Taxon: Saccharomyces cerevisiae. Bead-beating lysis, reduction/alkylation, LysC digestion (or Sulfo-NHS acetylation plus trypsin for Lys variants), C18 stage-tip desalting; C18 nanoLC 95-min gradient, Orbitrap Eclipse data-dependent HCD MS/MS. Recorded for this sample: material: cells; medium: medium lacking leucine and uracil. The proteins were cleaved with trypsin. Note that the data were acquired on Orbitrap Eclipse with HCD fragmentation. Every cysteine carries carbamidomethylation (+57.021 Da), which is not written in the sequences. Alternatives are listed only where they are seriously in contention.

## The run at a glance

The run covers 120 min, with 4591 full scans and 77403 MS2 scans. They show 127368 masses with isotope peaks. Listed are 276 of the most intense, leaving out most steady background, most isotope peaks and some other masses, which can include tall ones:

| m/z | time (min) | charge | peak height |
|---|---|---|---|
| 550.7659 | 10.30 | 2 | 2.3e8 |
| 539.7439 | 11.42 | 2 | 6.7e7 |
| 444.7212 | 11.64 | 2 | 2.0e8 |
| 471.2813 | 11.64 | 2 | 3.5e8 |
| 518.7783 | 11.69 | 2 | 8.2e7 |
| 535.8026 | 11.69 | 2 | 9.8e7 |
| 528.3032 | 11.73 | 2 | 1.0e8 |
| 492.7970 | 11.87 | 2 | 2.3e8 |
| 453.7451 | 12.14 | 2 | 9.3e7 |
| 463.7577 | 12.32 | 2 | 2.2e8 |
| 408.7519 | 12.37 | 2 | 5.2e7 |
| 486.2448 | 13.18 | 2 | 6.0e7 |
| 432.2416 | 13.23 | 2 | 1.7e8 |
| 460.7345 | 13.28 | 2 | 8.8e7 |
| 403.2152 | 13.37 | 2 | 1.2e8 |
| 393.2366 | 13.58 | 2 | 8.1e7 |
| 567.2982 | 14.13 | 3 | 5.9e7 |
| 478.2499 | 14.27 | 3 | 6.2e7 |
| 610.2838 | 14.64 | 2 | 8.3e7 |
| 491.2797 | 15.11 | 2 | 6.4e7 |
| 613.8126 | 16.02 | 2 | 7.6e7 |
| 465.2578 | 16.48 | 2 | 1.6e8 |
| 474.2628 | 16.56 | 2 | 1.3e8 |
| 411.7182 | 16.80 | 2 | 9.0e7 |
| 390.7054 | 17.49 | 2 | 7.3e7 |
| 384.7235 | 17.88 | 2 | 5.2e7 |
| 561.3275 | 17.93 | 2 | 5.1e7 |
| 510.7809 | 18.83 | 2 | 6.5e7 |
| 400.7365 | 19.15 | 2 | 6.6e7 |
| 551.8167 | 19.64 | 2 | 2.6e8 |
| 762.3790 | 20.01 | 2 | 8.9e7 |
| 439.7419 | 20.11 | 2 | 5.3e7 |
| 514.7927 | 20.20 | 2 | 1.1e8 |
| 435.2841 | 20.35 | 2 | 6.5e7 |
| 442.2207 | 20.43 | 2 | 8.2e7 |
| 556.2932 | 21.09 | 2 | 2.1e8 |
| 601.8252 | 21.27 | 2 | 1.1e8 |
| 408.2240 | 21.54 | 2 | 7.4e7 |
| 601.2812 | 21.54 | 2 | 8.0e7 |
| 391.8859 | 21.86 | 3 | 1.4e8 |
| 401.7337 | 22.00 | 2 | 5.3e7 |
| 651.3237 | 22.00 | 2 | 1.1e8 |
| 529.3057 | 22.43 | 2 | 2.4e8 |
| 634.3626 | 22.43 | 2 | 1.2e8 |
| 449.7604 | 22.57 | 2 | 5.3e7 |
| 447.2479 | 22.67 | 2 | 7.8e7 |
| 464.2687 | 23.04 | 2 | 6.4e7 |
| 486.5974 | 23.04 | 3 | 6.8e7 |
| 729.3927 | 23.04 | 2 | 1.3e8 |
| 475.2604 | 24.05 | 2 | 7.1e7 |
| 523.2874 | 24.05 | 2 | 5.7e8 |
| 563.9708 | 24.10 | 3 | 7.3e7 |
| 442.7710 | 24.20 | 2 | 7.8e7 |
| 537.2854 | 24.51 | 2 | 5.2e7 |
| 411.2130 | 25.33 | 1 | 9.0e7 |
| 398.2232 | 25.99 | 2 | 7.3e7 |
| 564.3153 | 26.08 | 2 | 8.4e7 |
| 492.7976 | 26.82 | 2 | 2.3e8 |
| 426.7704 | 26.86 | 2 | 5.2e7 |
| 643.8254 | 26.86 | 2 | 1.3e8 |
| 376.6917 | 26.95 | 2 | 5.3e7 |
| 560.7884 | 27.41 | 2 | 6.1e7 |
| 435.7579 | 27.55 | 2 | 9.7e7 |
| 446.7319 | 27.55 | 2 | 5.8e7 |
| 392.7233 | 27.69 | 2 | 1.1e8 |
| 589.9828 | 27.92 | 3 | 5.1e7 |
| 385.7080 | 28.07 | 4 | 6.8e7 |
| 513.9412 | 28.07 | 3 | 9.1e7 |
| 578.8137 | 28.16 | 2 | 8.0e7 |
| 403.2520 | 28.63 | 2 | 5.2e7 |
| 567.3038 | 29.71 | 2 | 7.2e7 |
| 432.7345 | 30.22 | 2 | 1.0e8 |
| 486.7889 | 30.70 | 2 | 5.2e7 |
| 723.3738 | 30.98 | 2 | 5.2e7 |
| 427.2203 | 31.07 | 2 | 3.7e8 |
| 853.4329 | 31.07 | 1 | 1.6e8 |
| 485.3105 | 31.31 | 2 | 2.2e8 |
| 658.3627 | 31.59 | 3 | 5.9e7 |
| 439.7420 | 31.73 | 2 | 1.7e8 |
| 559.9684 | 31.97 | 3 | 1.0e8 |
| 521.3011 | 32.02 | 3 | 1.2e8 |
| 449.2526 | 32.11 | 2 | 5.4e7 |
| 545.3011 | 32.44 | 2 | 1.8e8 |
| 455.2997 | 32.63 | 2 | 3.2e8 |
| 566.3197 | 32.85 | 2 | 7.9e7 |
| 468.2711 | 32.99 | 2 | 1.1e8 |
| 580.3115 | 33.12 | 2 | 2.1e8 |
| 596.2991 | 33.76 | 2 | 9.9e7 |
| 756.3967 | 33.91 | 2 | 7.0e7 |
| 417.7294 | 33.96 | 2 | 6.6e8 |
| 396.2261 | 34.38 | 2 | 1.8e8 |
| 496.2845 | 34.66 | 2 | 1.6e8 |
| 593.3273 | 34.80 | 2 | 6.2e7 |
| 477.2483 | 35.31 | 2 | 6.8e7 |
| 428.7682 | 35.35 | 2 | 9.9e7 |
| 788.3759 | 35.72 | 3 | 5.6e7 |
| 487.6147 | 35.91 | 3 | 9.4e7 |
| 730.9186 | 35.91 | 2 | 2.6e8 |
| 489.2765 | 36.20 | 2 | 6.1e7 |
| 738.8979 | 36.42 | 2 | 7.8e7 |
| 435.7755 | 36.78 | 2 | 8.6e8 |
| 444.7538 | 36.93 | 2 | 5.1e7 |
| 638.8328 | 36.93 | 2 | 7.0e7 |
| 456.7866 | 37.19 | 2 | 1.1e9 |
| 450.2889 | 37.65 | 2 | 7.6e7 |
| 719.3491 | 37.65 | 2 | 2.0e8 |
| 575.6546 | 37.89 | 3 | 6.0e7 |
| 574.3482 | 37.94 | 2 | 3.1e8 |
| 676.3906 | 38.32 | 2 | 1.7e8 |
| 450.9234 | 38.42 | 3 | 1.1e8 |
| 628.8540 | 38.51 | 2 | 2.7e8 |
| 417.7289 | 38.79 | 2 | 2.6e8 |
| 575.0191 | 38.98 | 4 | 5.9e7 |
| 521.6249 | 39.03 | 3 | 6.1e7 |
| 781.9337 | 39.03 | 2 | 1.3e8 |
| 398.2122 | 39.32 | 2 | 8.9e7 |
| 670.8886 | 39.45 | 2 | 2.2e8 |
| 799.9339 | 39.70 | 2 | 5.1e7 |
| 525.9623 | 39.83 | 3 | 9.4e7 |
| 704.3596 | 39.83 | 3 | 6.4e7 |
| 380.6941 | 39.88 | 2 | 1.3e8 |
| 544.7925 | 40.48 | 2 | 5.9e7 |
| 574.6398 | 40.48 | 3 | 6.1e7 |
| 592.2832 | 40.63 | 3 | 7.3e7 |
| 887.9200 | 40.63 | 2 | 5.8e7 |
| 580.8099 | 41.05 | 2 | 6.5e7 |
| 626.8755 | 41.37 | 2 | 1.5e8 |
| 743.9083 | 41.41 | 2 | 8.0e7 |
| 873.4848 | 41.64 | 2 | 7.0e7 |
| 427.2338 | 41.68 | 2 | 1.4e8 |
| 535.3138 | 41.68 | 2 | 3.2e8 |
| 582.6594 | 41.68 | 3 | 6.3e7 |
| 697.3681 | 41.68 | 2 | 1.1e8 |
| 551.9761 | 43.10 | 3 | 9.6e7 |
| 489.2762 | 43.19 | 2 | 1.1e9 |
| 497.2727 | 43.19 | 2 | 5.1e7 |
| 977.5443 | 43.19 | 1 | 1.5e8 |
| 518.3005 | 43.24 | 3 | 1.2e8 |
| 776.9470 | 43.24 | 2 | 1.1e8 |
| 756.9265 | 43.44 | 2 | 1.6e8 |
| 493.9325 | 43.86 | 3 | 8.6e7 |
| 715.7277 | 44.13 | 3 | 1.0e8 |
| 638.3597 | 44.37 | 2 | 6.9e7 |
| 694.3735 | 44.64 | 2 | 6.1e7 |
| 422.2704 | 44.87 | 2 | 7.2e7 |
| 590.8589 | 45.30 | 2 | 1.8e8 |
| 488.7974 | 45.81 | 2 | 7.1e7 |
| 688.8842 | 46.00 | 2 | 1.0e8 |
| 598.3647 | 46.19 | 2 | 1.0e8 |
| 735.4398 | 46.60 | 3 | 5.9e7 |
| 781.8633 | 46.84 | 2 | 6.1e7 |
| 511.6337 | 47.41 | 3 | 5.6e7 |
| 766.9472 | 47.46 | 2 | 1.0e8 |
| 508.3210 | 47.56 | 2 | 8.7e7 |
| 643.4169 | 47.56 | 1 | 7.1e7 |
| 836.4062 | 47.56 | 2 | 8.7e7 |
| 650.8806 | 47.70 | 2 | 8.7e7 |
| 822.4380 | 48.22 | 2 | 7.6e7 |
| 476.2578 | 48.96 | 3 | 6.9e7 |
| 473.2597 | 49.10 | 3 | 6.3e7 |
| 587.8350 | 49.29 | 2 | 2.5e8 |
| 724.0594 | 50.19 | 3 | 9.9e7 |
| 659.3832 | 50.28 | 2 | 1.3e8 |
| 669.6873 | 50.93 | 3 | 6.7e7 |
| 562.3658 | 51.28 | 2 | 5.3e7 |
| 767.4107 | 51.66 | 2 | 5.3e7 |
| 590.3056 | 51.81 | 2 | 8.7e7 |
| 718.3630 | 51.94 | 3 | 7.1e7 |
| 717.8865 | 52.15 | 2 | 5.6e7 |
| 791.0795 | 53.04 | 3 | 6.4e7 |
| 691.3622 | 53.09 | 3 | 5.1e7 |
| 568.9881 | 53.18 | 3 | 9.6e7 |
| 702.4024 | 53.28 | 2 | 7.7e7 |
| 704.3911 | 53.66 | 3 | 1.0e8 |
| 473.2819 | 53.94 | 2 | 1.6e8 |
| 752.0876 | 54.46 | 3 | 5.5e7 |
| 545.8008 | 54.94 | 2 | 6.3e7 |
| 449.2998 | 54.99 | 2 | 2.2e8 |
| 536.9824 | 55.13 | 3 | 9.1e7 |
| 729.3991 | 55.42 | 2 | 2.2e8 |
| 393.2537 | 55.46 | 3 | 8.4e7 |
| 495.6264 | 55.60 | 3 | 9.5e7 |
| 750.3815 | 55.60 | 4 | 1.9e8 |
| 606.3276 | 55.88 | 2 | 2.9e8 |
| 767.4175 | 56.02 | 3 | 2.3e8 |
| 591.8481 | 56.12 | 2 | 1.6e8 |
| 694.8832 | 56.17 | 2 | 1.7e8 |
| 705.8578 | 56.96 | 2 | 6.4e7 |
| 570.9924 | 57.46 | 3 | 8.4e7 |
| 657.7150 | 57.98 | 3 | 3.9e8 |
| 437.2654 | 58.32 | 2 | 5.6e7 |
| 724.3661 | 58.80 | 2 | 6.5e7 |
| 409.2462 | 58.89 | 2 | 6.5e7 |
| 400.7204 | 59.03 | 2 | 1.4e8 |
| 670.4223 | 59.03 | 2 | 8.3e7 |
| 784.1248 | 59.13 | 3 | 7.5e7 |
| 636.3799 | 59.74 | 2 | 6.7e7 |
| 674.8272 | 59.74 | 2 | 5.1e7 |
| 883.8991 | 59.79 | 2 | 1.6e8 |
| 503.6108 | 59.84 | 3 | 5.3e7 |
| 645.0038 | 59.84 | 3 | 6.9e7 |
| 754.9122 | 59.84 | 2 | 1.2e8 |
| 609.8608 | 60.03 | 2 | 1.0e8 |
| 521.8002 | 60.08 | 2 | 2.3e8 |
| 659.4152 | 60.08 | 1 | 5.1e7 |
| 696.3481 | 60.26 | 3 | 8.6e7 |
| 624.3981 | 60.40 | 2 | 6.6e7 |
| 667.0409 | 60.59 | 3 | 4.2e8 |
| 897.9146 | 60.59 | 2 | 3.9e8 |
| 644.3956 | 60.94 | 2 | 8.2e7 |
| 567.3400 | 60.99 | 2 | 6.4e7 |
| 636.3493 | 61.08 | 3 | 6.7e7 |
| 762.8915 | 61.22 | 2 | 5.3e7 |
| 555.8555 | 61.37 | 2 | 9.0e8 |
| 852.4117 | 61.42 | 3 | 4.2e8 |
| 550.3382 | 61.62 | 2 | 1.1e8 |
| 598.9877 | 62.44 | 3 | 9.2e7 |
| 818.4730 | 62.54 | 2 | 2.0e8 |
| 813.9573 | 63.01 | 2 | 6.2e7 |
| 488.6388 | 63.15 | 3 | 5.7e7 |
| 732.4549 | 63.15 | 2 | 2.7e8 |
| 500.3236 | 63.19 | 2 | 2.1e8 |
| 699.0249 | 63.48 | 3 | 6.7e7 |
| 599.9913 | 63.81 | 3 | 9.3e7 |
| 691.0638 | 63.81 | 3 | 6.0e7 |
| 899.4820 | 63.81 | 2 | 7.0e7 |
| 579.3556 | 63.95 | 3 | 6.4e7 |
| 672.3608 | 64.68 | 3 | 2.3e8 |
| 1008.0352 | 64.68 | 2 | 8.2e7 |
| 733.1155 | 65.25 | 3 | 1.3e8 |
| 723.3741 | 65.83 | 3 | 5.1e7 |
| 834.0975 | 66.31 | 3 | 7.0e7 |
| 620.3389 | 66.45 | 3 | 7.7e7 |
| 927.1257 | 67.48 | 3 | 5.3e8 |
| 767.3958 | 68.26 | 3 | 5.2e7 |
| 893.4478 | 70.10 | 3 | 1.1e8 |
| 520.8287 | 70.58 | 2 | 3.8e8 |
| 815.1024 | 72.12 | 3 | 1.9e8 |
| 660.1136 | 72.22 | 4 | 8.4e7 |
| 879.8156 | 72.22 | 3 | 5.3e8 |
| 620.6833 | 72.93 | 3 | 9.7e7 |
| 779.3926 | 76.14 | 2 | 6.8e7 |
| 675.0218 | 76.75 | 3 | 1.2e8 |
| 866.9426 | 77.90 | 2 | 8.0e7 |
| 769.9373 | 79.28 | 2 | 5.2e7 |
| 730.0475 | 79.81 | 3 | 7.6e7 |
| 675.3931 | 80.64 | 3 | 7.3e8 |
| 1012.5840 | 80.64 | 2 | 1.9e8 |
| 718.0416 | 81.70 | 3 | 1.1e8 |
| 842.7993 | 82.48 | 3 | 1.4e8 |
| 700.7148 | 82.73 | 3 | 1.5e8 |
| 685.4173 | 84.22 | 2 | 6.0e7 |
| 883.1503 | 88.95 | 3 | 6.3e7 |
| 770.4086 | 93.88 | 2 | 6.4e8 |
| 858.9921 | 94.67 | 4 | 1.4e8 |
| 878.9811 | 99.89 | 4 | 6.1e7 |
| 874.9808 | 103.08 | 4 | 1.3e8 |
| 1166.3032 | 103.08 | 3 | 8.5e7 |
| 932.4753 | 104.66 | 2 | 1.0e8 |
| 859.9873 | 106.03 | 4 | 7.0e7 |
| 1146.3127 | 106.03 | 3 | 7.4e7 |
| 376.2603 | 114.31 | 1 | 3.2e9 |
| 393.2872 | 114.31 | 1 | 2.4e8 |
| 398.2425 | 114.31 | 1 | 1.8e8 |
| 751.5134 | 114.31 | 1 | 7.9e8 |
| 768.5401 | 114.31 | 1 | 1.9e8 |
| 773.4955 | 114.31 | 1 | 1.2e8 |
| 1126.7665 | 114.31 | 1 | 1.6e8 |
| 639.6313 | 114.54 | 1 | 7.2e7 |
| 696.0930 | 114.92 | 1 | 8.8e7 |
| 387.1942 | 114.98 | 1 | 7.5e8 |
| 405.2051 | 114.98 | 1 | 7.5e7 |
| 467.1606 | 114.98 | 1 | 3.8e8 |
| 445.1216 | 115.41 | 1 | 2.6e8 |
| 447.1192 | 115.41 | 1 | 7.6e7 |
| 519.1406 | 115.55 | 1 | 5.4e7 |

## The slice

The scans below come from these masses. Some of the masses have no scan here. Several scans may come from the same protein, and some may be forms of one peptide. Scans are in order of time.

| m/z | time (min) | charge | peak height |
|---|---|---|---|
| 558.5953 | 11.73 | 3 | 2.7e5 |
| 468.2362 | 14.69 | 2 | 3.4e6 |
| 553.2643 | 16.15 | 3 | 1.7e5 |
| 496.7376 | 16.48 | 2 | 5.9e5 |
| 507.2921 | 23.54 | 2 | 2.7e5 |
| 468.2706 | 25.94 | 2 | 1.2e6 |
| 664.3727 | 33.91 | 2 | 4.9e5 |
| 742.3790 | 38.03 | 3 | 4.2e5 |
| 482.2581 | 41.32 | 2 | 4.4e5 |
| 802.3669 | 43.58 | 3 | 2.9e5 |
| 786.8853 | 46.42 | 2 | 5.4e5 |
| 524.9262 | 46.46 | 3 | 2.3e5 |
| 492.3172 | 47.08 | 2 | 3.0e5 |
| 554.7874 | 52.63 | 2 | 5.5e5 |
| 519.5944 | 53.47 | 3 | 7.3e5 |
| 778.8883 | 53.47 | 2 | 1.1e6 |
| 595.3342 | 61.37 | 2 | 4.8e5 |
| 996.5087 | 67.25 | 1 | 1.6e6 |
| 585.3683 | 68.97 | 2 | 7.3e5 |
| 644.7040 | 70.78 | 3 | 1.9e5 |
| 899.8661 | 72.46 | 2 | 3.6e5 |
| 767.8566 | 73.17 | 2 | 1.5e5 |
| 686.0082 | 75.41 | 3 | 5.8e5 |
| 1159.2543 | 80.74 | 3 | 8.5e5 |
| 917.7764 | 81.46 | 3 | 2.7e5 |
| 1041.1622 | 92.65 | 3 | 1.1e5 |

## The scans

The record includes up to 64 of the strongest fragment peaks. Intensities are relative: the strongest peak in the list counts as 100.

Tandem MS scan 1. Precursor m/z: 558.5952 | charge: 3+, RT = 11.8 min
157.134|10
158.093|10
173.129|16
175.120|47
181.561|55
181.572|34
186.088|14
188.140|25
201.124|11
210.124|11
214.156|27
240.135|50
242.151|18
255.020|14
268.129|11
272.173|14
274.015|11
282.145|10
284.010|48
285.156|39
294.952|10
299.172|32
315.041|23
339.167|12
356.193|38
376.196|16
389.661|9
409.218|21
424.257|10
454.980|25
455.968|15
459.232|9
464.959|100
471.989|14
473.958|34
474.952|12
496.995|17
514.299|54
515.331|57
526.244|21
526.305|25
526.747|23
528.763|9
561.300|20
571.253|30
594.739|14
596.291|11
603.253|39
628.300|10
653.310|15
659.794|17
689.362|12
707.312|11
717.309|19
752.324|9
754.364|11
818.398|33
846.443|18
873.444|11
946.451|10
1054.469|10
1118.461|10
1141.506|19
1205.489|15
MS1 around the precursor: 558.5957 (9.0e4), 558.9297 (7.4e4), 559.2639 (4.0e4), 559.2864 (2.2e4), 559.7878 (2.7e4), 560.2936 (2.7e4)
What it could be:
  K[+42.0106]NALSGENTGHM[+15.9949]SNR [very strong]
Peak identities:
158.093,y1-17
175.120,y1
268.129,b2-17
285.156,b2
299.172,NAL internal
339.167,b3-17
356.193,b3
376.196,y3
459.232,y4-64
571.253,y11-64^2
594.739,y11-17^2
596.291,y5-64
603.253,y11^2
653.310,y6-64
659.794,y12^2
717.309,y6
754.364,y7-64
1054.469,y10-64
1118.461,y10
1141.506,y11-64
1205.489,y11

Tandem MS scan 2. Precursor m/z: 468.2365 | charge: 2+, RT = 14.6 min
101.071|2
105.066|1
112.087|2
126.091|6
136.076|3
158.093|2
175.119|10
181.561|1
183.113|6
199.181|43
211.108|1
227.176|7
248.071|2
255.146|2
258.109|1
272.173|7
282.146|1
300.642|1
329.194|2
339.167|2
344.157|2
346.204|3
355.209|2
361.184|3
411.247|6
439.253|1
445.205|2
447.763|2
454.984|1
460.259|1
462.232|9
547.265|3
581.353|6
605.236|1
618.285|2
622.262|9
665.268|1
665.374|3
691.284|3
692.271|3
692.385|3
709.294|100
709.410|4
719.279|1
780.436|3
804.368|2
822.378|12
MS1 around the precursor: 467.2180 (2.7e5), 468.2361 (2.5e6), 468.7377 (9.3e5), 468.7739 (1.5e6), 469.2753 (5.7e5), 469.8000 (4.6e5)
What it could be:
  LISCTGER [very strong]
Peak identities:
112.087,R-17 immonium
158.093,y1-17
175.119,y1
199.181,a2
227.176,b2
248.071,SC internal
344.157,y3-17
361.184,y3
445.205,y4-17
462.232,y4
605.236,y5-17
622.262,y5
691.284,y6-18
692.271,y6-17
709.294,y6
804.368,y7-18
822.378,y7

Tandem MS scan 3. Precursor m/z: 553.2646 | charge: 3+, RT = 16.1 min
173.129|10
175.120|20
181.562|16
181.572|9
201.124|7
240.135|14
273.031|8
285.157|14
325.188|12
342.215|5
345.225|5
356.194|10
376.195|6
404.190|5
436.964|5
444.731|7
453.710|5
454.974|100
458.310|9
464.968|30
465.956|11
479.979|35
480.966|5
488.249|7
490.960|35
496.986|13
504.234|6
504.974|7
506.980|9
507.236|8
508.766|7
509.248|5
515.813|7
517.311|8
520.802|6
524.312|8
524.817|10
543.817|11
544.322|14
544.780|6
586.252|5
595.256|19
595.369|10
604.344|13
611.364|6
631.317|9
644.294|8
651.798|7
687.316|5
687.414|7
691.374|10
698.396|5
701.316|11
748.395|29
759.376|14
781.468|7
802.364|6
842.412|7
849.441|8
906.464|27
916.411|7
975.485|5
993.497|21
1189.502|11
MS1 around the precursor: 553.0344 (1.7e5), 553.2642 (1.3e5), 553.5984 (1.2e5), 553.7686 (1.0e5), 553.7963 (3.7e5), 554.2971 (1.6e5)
Relative to scan 1, this peptide measures about 15.99 Da lighter. Recurring here: scan 1's b2, b3, y1 and y3. Moved by the same mass, divided by the ion's charge: scan 1's y6 to 701.316, y11 to 1189.502, y11^2 to 595.256, y12^2 to 651.798.
What it could be:
  K[+42.0106]NALSGENTGHMSNR [very strong]
Peak identities:
175.120,y1
285.157,b2
356.194,b3
376.195,y3
507.236,y4
586.252,y11-18^2
595.256,y11^2
644.294,y5
651.798,y12^2
687.316,y13^2
701.316,y6
802.364,y7
916.411,y8
1189.502,y11

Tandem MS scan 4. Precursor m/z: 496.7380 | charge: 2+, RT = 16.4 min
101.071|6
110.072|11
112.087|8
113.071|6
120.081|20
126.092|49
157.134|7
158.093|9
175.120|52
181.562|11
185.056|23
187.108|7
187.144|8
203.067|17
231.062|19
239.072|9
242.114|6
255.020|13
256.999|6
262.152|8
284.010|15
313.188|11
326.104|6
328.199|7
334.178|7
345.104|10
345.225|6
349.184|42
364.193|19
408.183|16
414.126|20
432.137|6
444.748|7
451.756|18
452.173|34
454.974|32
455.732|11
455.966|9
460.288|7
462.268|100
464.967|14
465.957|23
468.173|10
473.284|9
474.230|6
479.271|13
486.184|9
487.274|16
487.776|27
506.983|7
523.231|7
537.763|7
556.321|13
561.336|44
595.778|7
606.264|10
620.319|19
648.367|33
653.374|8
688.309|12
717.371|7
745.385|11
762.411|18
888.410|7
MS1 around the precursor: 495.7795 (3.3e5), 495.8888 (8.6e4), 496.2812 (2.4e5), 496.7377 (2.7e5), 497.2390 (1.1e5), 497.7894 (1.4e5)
What it could be:
  DDNSVISSR [very strong]
Peak identities:
112.087,R-17 immonium
158.093,y1-17
175.120,y1
203.067,a2
231.062,b2
262.152,y2
345.104,b3
349.184,y3
414.126,b4-18
432.137,b4
462.268,y4
561.336,y5
648.367,y6
745.385,y7-17
762.411,y7

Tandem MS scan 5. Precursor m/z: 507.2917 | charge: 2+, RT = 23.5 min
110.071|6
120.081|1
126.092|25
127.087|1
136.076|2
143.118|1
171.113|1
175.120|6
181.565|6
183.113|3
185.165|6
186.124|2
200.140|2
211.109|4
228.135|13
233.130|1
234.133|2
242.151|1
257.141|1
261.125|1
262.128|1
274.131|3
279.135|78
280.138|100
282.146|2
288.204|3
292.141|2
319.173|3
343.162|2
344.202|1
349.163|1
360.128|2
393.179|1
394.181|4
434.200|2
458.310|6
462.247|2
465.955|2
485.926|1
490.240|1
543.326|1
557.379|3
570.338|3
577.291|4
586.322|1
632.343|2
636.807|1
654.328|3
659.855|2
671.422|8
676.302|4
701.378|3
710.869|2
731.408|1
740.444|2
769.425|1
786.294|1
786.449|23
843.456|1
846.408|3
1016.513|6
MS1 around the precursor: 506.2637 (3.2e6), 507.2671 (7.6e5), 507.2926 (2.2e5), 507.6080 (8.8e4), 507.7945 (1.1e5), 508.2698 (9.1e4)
What it could be:
  GK[+42.0106]DNVK[+42.0106]IR [strong]
Peak identities:
126.092,K(ac)-17 immonium
143.118,K(ac) immonium
175.120,y1
200.140,a2
211.109,b2-17
228.135,b2
288.204,y2
343.162,b3
458.310,y3
557.379,y4
671.422,y5
769.425,y6-17
786.449,y6

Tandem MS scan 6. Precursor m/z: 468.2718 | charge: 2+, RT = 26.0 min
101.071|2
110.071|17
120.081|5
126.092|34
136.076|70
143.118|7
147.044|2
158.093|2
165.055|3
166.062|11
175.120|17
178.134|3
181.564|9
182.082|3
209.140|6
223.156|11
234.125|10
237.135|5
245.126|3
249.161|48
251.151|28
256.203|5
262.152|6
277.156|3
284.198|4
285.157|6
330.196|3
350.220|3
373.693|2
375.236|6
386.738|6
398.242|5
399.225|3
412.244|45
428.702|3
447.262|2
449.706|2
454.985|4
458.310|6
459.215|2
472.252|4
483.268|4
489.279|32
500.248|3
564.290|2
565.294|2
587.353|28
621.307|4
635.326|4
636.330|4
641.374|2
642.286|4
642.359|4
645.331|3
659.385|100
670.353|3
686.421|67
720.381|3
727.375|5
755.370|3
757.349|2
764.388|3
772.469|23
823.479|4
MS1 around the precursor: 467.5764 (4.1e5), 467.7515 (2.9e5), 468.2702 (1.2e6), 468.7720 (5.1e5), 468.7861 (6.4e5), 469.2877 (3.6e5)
What it could be:
  YIK[+42.0106]NISR [weak]
  YLK[+42.0106]NLSR [weak]
Mass alone cannot separate the I and L versions.
Peak identities, taking the likeliest candidate:
126.092,K(ac)-17 immonium
136.076,Y immonium
143.118,K(ac) immonium
158.093,y1-17
175.120,y1
245.126,y2-17
249.161,a2
256.203,IK[+42.0106]-28 internal
262.152,y2
277.156,b2
284.198,IK[+42.0106] internal
285.157,K[+42.0106]N internal
330.196,y5^2
375.236,y3
386.738,y6^2
398.242,IK[+42.0106]N internal
447.262,b3
472.252,y4-17
489.279,y4
641.374,y5-18
642.359,y5-17
659.385,y5
772.469,y6

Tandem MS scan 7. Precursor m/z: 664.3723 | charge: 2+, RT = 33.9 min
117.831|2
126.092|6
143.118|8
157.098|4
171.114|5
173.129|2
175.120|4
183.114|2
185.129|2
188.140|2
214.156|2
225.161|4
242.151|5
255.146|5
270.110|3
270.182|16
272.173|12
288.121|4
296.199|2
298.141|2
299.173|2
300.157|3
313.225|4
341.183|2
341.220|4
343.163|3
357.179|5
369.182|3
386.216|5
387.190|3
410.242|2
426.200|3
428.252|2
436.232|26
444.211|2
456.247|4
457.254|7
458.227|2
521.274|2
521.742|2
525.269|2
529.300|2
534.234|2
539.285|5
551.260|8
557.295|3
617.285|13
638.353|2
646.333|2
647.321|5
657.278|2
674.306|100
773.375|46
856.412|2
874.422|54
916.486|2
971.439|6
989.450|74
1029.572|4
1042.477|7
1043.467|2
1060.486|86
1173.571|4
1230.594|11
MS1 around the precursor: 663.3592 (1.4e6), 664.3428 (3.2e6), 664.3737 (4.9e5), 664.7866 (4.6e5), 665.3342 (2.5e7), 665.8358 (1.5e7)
What it could be: unidentified

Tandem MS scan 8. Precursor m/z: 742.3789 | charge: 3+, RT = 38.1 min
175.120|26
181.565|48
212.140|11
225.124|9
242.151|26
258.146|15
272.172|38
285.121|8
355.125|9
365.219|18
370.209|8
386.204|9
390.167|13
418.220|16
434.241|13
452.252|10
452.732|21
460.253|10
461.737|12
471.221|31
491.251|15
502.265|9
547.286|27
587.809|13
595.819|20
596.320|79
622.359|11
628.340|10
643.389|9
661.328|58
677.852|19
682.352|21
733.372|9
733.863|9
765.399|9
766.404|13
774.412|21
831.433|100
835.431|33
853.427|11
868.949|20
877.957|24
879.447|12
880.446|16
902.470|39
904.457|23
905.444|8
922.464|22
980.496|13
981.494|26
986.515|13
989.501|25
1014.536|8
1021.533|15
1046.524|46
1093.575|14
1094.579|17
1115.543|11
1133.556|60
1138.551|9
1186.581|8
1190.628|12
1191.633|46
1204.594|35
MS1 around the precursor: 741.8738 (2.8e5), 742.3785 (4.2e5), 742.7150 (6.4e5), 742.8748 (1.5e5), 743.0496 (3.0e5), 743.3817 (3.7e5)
What it could be:
  LQNDPPK[+42.0106]SVASGSAGLNSK[+42.0106]DR [strong]
Peak identities:
175.120,y1
225.124,b2-17
242.151,b2
258.146,K[+42.0106]S internal
365.219,PPK[+42.0106] internal
418.220,b7^2
452.252,PPK[+42.0106]S internal
452.732,b8-18^2
460.253,y3
461.737,b8^2
471.221,b4
502.265,b9-18^2
547.286,y4
622.359,PPK[+42.0106]SVA internal
661.328,y5
774.412,y6
831.433,y7
835.431,b7
868.949,y17-18^2
877.957,y17^2
902.470,y8
904.457,b8-18
905.444,b8-17
922.464,b8
989.501,y9
1021.533,b9
1046.524,y10
1115.543,y11-18
1133.556,y11
1186.581,y12-18
1204.594,y12

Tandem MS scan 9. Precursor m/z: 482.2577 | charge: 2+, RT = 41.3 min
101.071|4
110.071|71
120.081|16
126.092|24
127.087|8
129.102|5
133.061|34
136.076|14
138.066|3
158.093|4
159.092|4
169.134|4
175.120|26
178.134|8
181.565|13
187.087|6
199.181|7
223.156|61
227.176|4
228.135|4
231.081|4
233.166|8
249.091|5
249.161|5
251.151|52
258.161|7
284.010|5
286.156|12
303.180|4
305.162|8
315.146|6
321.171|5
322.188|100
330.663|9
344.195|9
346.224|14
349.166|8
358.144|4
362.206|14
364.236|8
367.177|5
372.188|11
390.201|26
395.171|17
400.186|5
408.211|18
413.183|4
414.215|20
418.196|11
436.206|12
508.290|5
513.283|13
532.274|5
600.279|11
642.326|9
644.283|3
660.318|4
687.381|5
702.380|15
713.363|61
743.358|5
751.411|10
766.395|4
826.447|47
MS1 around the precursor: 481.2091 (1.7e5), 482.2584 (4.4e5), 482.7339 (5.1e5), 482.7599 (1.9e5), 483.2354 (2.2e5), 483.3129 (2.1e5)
What it could be:
  HLIYDFR [very strong]
Peak identities:
110.071,H immonium
120.081,F immonium
136.076,Y immonium
158.093,y1-17
175.120,y1
199.181,LI-28 internal
223.156,a2
227.176,LI internal
251.151,b2
305.162,y2-17
322.188,y2
346.224,b3-18
364.236,b3
600.279,y4
642.326,b5
713.363,y5
826.447,y6

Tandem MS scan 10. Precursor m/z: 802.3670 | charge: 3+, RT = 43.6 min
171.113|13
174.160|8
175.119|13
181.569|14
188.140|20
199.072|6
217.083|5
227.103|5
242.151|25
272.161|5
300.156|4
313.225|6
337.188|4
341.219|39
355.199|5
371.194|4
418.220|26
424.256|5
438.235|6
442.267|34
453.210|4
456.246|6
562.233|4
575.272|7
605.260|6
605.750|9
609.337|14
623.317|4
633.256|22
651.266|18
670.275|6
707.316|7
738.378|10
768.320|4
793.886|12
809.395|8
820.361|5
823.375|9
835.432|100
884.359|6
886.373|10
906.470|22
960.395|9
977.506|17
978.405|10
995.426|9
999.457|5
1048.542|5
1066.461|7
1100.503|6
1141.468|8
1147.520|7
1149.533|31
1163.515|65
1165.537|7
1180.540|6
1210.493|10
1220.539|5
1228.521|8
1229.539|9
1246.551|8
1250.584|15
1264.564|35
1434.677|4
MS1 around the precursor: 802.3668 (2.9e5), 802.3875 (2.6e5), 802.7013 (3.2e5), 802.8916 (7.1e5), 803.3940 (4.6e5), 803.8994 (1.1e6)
What it could be:
  EPYPDTTSSYSEAAAPEYTK[+42.0106]R [very strong]
Peak identities:
175.119,y1
227.103,b2
418.220,y6^2
609.337,y4
738.378,y5
835.432,y6
906.470,y7
960.395,b9-18
977.506,y8
978.405,b9
999.457,y18-18^2
1048.542,y9
1141.468,b10
1210.493,b11-18

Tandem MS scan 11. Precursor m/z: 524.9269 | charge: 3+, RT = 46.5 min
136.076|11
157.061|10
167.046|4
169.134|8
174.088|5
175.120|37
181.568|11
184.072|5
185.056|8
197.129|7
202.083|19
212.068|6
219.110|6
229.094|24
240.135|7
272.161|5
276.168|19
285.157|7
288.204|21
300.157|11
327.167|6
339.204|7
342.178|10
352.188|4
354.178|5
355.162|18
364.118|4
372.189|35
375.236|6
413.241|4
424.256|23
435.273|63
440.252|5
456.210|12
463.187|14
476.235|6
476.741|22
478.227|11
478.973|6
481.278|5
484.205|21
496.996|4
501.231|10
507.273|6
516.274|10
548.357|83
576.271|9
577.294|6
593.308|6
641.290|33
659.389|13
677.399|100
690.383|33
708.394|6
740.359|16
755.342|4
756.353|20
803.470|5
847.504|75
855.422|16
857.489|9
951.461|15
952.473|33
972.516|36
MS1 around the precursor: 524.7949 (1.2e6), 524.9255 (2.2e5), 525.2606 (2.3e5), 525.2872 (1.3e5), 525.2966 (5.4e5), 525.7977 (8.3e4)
What it could be:
  M[+15.9949]SEVISK[+42.0106]VYSDTR [strong]
Peak identities:
136.076,Y immonium
175.120,y1
276.168,y2
364.118,b3
463.187,b4
478.227,y4
576.271,b5
641.290,y5
740.359,y6

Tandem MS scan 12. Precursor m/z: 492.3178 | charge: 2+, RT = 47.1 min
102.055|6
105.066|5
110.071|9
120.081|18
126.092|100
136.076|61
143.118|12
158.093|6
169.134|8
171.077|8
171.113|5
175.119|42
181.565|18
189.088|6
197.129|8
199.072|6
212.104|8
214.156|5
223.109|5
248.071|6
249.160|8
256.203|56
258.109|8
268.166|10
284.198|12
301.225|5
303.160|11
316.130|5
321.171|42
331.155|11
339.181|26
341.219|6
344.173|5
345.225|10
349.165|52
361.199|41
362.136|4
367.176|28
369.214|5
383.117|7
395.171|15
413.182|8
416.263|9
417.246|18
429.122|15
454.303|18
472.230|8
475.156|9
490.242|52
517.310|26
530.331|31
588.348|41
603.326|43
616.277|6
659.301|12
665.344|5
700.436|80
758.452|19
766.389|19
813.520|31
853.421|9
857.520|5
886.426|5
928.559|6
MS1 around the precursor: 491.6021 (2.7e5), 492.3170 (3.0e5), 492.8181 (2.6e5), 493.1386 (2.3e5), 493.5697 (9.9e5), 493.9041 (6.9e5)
What it could be:
  K[+42.0106]IK[+42.0106]LLER [moderate]
  K[+42.0106]LK[+42.0106]ILER [very weak]
Mass alone cannot separate the I and L versions.
Peak identities, taking the likeliest candidate:
102.055,E immonium
126.092,K(ac)-17 immonium
143.118,a1
158.093,y1-17
175.119,y1
256.203,a2
284.198,b2
417.246,y3
454.303,b3
530.331,y4
700.436,y5
813.520,y6

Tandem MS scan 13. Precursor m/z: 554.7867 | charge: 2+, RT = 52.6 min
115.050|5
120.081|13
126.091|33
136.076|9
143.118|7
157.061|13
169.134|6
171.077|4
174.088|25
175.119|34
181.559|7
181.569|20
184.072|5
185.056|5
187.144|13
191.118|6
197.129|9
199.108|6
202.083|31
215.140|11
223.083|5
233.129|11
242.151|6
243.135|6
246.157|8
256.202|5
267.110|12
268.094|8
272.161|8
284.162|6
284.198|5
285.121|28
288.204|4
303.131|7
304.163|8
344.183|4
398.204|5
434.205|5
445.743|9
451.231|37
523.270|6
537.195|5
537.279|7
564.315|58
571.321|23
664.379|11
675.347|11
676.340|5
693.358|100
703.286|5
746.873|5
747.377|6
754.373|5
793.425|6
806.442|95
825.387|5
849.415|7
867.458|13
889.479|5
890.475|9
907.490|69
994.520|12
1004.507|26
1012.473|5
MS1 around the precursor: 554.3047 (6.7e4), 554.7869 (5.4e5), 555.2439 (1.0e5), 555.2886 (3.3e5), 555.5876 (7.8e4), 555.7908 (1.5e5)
What it could be:
  NSTLEIFER [very strong]
Peak identities:
120.081,F immonium
174.088,a2
175.119,y1
184.072,b2-18
185.056,b2-17
187.144,TL-28 internal
197.129,TL-18 internal
202.083,b2
215.140,TL internal
243.135,LE internal
285.121,b3-18
303.131,b3
304.163,y2
344.183,TLE internal
398.204,b4-18
434.205,y3-17
451.231,y3
564.315,y4
675.347,y5-18
693.358,y5
806.442,y6
889.479,y7-18
907.490,y7
994.520,y8

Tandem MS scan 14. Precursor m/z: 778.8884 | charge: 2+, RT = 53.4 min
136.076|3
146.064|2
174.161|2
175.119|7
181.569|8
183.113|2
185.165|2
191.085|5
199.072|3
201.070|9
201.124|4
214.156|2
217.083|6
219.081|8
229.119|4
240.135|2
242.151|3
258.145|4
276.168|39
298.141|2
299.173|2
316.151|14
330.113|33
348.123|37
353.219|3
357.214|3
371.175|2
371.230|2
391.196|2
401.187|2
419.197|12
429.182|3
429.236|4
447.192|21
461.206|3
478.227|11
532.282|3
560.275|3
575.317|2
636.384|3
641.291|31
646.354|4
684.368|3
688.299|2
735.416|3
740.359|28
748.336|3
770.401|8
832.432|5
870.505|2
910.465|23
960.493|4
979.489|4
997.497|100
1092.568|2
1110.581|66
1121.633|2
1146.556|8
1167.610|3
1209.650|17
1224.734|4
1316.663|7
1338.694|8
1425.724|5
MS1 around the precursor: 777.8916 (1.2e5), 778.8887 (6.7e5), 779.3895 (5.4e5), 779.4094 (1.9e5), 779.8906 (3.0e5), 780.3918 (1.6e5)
Relative to scan 11, this peptide measures about 16.00 Da lighter. Recurring here: that scan's y1, y2, y4, y5 and y6. Moved by the same mass: that scan's b3 to 348.123, b4 to 447.192, b5 to 560.275.
What it could be:
  MSEVISK[+42.0106]VYSDTR [very strong]
Peak identities:
136.076,Y immonium
175.119,y1
183.113,IS-18 internal
191.085,a2
199.072,SE-18 internal
201.070,b2-18
201.124,IS internal
217.083,SE internal
219.081,b2
229.119,EV internal
240.135,SK[+42.0106]-18 internal
258.145,SK[+42.0106] internal
276.168,y2
298.141,SEV-18 internal
316.151,SEV internal
330.113,b3-18
348.123,b3
353.219,ISK[+42.0106]-18 internal
357.214,SK[+42.0106]V internal
371.230,ISK[+42.0106] internal
391.196,y3
419.197,a4
429.182,b4-18
429.236,SEVI internal
447.192,b4
478.227,y4
532.282,a5
560.275,b5
641.291,y5
740.359,y6
910.465,y7
979.489,y8-18
997.497,y8
1092.568,y9-18
1110.581,y9
1209.650,y10
1338.694,y11
1425.724,y12

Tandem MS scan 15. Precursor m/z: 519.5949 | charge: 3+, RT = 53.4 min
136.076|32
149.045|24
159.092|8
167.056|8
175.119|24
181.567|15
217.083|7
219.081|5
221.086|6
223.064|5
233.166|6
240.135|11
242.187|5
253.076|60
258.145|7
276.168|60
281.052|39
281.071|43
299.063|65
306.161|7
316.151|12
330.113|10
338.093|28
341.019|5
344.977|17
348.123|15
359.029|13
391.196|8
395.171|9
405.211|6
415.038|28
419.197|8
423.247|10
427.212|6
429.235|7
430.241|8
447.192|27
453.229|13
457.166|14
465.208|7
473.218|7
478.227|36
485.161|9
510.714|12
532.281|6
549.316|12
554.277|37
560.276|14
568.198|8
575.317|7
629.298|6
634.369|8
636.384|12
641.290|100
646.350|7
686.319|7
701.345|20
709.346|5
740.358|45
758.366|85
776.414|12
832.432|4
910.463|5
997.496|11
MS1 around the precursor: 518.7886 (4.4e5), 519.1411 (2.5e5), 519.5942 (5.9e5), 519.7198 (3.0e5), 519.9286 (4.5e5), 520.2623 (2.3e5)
The same neutral mass as scan 14, in a different charge state and at about the same time. Shared peaks include that scan's y1, y2, y3, y4, y5, y6, y7 and y8.
What it could be:
  MSEVISK[+42.0106]VYSDTR [very strong]
Peak identities:
136.076,Y immonium
175.119,y1
219.081,b2
276.168,y2
316.151,SEV internal
330.113,b3-18
348.123,b3
391.196,y3
419.197,a4
429.235,SEVI internal
447.192,b4
478.227,y4
532.281,a5
560.276,b5
629.298,b6-18
641.290,y5
740.358,y6
910.463,y7
997.496,y8

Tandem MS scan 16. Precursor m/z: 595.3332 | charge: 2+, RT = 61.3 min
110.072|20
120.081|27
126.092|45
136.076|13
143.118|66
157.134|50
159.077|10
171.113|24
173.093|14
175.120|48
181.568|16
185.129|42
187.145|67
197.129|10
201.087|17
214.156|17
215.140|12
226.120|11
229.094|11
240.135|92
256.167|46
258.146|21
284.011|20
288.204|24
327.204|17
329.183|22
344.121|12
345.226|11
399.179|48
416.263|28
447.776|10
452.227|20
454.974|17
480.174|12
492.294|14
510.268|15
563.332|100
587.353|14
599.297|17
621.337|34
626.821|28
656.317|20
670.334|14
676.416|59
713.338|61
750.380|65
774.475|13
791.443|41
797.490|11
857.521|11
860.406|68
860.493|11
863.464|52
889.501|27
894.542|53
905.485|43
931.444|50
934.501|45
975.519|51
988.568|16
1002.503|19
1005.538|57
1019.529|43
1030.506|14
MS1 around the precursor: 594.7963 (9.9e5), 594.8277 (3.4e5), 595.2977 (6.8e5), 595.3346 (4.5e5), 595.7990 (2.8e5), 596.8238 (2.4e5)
What it could be:
  ALAALEEFK[+42.0106]R [very strong]
Peak identities:
120.081,F immonium
126.092,K(ac)-17 immonium
143.118,K(ac) immonium
157.134,a2
175.120,y1
185.129,b2
256.167,b3
327.204,b4
345.226,y2
492.294,y3
621.337,y4
750.380,y5
863.464,y6
934.501,y7
1005.538,y8

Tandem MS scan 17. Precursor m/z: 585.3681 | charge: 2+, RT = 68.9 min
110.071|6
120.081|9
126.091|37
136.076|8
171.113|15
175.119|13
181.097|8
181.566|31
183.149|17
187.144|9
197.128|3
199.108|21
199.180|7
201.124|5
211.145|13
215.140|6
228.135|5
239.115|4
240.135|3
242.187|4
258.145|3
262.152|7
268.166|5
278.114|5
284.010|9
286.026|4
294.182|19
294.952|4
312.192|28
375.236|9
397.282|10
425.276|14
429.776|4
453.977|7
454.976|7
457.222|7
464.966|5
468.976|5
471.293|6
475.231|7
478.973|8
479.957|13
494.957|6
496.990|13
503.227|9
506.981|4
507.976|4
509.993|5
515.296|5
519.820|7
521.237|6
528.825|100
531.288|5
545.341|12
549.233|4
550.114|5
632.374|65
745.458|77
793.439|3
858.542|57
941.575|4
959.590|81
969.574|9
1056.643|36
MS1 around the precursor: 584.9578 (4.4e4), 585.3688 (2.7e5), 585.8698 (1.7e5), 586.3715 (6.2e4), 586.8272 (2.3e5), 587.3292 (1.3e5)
What it could be:
  IPTLLSK[+42.0106]ISR [very strong]
Peak identities:
126.091,K(ac)-17 immonium
171.113,PT-28 internal
175.119,y1
181.097,PT-18 internal
183.149,a2
187.144,TL-28 internal
197.128,TL-18 internal
199.108,PT internal
201.124,LS internal
211.145,b2
215.140,TL internal
240.135,SK[+42.0106]-18 internal
258.145,SK[+42.0106] internal
262.152,y2
294.182,b3-18
312.192,b3
375.236,y3
397.282,a4
425.276,b4
429.776,y7^2
471.293,y8-18^2
519.820,y9-18^2
528.825,y9^2
545.341,y4
632.374,y5
745.458,y6
858.542,y7
941.575,y8-18
959.590,y8
1056.643,y9

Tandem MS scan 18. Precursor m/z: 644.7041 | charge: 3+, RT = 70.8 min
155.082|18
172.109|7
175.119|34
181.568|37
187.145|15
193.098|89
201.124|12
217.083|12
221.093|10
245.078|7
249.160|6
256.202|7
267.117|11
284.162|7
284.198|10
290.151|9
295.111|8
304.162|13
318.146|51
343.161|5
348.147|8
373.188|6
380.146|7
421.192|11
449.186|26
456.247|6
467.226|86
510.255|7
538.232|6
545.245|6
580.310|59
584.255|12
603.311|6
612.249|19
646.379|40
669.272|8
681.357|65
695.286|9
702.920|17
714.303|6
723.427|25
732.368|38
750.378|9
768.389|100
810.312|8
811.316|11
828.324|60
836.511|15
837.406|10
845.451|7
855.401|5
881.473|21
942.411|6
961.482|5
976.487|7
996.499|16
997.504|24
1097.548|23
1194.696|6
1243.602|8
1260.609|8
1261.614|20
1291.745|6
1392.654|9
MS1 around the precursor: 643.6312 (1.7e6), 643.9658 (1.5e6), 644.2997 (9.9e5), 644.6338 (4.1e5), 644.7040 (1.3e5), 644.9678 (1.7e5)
What it could be:
  EDIK[+42.0106]LPSSALIGHLK[+42.0106]AR [weak]
Peak identities:
175.119,y1
217.083,a2
245.078,b2
510.255,b4-18
646.379,y12^2
702.920,y13^2
723.427,y6
836.511,y7
1194.696,y11
1291.745,y12

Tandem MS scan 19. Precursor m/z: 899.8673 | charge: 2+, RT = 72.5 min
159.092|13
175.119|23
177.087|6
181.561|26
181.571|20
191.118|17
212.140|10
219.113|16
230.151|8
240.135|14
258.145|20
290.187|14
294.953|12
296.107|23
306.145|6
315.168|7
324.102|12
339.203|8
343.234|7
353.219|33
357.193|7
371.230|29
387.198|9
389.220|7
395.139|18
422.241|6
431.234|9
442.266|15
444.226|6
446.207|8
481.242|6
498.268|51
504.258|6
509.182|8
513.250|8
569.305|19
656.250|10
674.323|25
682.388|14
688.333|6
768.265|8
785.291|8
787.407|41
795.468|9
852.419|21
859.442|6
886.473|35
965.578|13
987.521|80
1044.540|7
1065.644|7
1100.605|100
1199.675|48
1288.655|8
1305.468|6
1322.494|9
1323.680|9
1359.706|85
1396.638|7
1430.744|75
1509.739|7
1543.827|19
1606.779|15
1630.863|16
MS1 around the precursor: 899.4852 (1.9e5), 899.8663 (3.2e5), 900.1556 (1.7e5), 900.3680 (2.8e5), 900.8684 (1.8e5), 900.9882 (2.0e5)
What it could be:
  CYANFECSSWK[+42.0106]FAS [strong]
Peak identities:
159.092,W immonium
177.087,y2
296.107,a2
306.145,y3-18
324.102,b2
395.139,b3
509.182,b4
656.250,b5
768.265,b6-17
785.291,b6
1305.468,b10

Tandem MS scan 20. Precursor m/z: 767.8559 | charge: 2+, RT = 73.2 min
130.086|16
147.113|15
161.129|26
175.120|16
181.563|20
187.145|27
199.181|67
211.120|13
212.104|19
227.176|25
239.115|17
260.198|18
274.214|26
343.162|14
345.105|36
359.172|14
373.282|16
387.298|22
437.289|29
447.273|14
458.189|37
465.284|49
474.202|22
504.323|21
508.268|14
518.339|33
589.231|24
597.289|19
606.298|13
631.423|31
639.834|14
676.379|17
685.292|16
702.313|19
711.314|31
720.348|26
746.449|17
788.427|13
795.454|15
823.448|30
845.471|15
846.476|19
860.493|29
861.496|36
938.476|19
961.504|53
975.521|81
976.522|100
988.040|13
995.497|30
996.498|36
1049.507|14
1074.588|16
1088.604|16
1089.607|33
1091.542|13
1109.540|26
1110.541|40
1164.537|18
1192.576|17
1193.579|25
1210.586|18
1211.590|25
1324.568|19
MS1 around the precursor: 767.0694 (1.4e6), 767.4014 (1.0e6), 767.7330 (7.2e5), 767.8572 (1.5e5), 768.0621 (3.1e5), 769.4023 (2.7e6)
What it could be:
  IPCDSELPDWFR [strong]
Peak identities:
175.120,y1
508.268,y3
702.313,y11-18^2
711.314,y11^2
720.348,y5
1049.507,y8
1164.537,y9
1324.568,y10

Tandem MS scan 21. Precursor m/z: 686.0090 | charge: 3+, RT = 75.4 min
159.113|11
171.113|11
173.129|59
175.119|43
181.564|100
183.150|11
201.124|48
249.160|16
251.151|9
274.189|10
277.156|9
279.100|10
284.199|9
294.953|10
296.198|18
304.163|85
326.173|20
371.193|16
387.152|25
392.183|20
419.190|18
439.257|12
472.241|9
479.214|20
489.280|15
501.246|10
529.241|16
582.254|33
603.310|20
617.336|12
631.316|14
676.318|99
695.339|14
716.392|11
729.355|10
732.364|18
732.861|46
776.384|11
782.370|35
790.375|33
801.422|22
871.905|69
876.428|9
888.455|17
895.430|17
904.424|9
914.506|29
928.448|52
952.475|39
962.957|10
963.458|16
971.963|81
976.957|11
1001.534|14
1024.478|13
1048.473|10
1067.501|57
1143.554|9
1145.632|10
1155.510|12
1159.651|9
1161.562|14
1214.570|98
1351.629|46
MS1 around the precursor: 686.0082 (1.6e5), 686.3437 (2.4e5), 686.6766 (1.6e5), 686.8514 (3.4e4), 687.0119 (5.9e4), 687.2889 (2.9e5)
What it could be:
  LSLYDIHFDK[+42.0106]SLYDER [very strong]
Peak identities:
173.129,a2
175.119,y1
201.124,b2
249.160,LY-28 internal
251.151,IH internal
277.156,LY internal
279.100,YD internal
296.198,b3-18
304.163,y2
392.183,LYD internal
419.190,y3
479.214,SLYD internal
529.241,YDIH internal
582.254,y4
676.318,y10^2
695.339,y5
732.861,y11^2
782.370,y6
790.375,y12^2
871.905,y13^2
928.448,y14^2
952.475,y7
962.957,y15-18^2
963.458,y15-17^2
971.963,y15^2
1067.501,y8
1214.570,y9
1351.629,y10

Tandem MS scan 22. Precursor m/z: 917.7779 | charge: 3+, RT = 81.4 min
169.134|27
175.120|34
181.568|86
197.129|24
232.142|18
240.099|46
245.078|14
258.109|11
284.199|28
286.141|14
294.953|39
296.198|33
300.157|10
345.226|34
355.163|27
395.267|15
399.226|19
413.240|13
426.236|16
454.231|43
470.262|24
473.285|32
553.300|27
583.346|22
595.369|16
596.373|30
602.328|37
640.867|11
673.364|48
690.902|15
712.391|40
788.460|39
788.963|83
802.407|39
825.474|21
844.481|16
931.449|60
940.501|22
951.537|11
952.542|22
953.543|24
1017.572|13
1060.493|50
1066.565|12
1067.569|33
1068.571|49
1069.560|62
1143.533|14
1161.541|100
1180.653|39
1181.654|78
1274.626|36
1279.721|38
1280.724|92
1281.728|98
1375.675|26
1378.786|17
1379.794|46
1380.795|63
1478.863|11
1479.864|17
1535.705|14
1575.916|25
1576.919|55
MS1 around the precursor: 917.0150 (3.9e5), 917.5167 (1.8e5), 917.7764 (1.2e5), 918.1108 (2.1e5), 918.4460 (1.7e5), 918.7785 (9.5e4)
What it could be:
  LK[+42.0106]DALELDEFCTLTEEEAEQK[+42.0106]R [strong]
Peak identities:
175.120,y1
284.199,b2
300.157,DAL internal
345.226,y2
399.226,b3
413.240,b7^2
470.262,b4
473.285,y3
583.346,b5
602.328,y4
673.364,y5
712.391,b6
802.407,y6
825.474,b7
931.449,y7
940.501,b8
1060.493,y8
1143.533,y9-18
1161.541,y9
1274.626,y10
1375.675,y11
1535.705,y12

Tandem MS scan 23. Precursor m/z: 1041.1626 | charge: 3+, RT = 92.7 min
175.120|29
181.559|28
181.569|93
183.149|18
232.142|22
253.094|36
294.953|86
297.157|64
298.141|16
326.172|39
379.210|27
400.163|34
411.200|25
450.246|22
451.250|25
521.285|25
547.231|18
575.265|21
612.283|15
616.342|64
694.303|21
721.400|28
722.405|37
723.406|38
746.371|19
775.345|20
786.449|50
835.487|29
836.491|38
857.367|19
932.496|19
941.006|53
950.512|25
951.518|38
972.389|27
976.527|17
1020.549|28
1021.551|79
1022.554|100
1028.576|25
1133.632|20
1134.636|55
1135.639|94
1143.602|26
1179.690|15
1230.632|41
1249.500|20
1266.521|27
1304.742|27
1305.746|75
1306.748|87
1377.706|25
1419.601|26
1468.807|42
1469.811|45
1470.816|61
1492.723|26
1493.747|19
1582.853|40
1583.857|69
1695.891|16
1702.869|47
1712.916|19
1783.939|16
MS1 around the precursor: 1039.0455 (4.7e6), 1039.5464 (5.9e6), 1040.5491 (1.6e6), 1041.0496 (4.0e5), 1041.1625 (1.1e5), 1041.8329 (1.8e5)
What it could be:
  DHFFFYDYNK[+42.0106]PLDFSDEIK[+42.0106]GK[+42.0106]VDR [strong]
Peak identities:
175.120,y1
253.094,b2
326.172,PLD internal
400.163,b3
547.231,b4
616.342,y5
694.303,b5
786.449,y6
857.367,b6
972.389,b7
1028.576,y8
1143.602,y9
1230.632,y10
1249.500,b9
1377.706,y11
1419.601,b10
1492.723,y12
1702.869,y14

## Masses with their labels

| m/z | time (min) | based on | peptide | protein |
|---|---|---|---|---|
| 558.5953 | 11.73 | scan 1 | K[+42.0106]NALSGENTGHM[+15.9949]SNR | THO2 |
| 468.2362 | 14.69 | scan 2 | LISCTGER | EFM5 |
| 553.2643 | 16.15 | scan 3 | K[+42.0106]NALSGENTGHMSNR | THO2 |
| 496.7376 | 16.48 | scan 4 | DDNSVISSR | THO2 |
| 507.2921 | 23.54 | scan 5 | GK[+42.0106]DNVK[+42.0106]IR | OCA4 |
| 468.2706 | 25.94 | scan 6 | YIK[+42.0106]NISR (I or L uncertain) | THO2 (or a close relative) |
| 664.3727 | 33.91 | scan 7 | unassigned | - |
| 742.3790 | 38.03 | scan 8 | LQNDPPK[+42.0106]SVASGSAGLNSK[+42.0106]DR | THO2 |
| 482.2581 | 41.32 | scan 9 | HLIYDFR | THO2 |
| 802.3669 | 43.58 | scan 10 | EPYPDTTSSYSEAAAPEYTK[+42.0106]R | THO2 |
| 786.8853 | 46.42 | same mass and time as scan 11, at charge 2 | M[+15.9949]SEVISK[+42.0106]VYSDTR | EFM5 |
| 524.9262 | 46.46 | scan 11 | M[+15.9949]SEVISK[+42.0106]VYSDTR | EFM5 |
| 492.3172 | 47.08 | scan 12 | K[+42.0106]IK[+42.0106]LLER (I or L uncertain) | THO2 (or a close relative) |
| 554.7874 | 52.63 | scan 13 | NSTLEIFER | THO2 |
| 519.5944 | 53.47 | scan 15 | MSEVISK[+42.0106]VYSDTR | EFM5 |
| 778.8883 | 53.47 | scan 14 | MSEVISK[+42.0106]VYSDTR | EFM5 |
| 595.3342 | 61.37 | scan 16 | ALAALEEFK[+42.0106]R | EFM5 |
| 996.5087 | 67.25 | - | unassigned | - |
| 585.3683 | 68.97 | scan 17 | IPTLLSK[+42.0106]ISR | THO2 |
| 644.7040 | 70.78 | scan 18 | EDIK[+42.0106]LPSSALIGHLK[+42.0106]AR (only a guess) | THO2, if the peptide is right |
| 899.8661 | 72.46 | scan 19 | CYANFECSSWK[+42.0106]FAS | EFM5 |
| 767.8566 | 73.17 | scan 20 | IPCDSELPDWFR | OCA4 |
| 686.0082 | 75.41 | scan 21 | LSLYDIHFDK[+42.0106]SLYDER | THO2 |
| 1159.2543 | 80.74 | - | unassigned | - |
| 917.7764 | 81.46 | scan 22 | LK[+42.0106]DALELDEFCTLTEEEAEQK[+42.0106]R | THO2 |
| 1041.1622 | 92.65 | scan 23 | DHFFFYDYNK[+42.0106]PLDFSDEIK[+42.0106]GK[+42.0106]VDR | EFM5 |

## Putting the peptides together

- Scans 1, 3, 4, 6, 8, 9, 10, 12, 13, 17, 21 and 22: 11 peptides of THO complex subunit 2 (THO2, P53552). These scans cover residues 404-410, 542-551, 805-820, 951-981, 1196-1217, 1254-1274, 1345-1353 and 1377-1404 of its 1597 residues. 2 of the peptides could also come from a close relative. Scan 18 may belong here too.
- Scans 2, 11, 14, 15, 16, 19 and 23: 5 peptides of Protein-lysine N-methyltransferase EFM5 (EFM5, P53200). These scans cover residues 18-27, 133-156, 197-217 and 235-248 of its 248 residues.
- Scans 5 and 20: 2 peptides of Protein OCA4 (OCA4, P25366). These scans cover residues 319-338 of its 362 residues.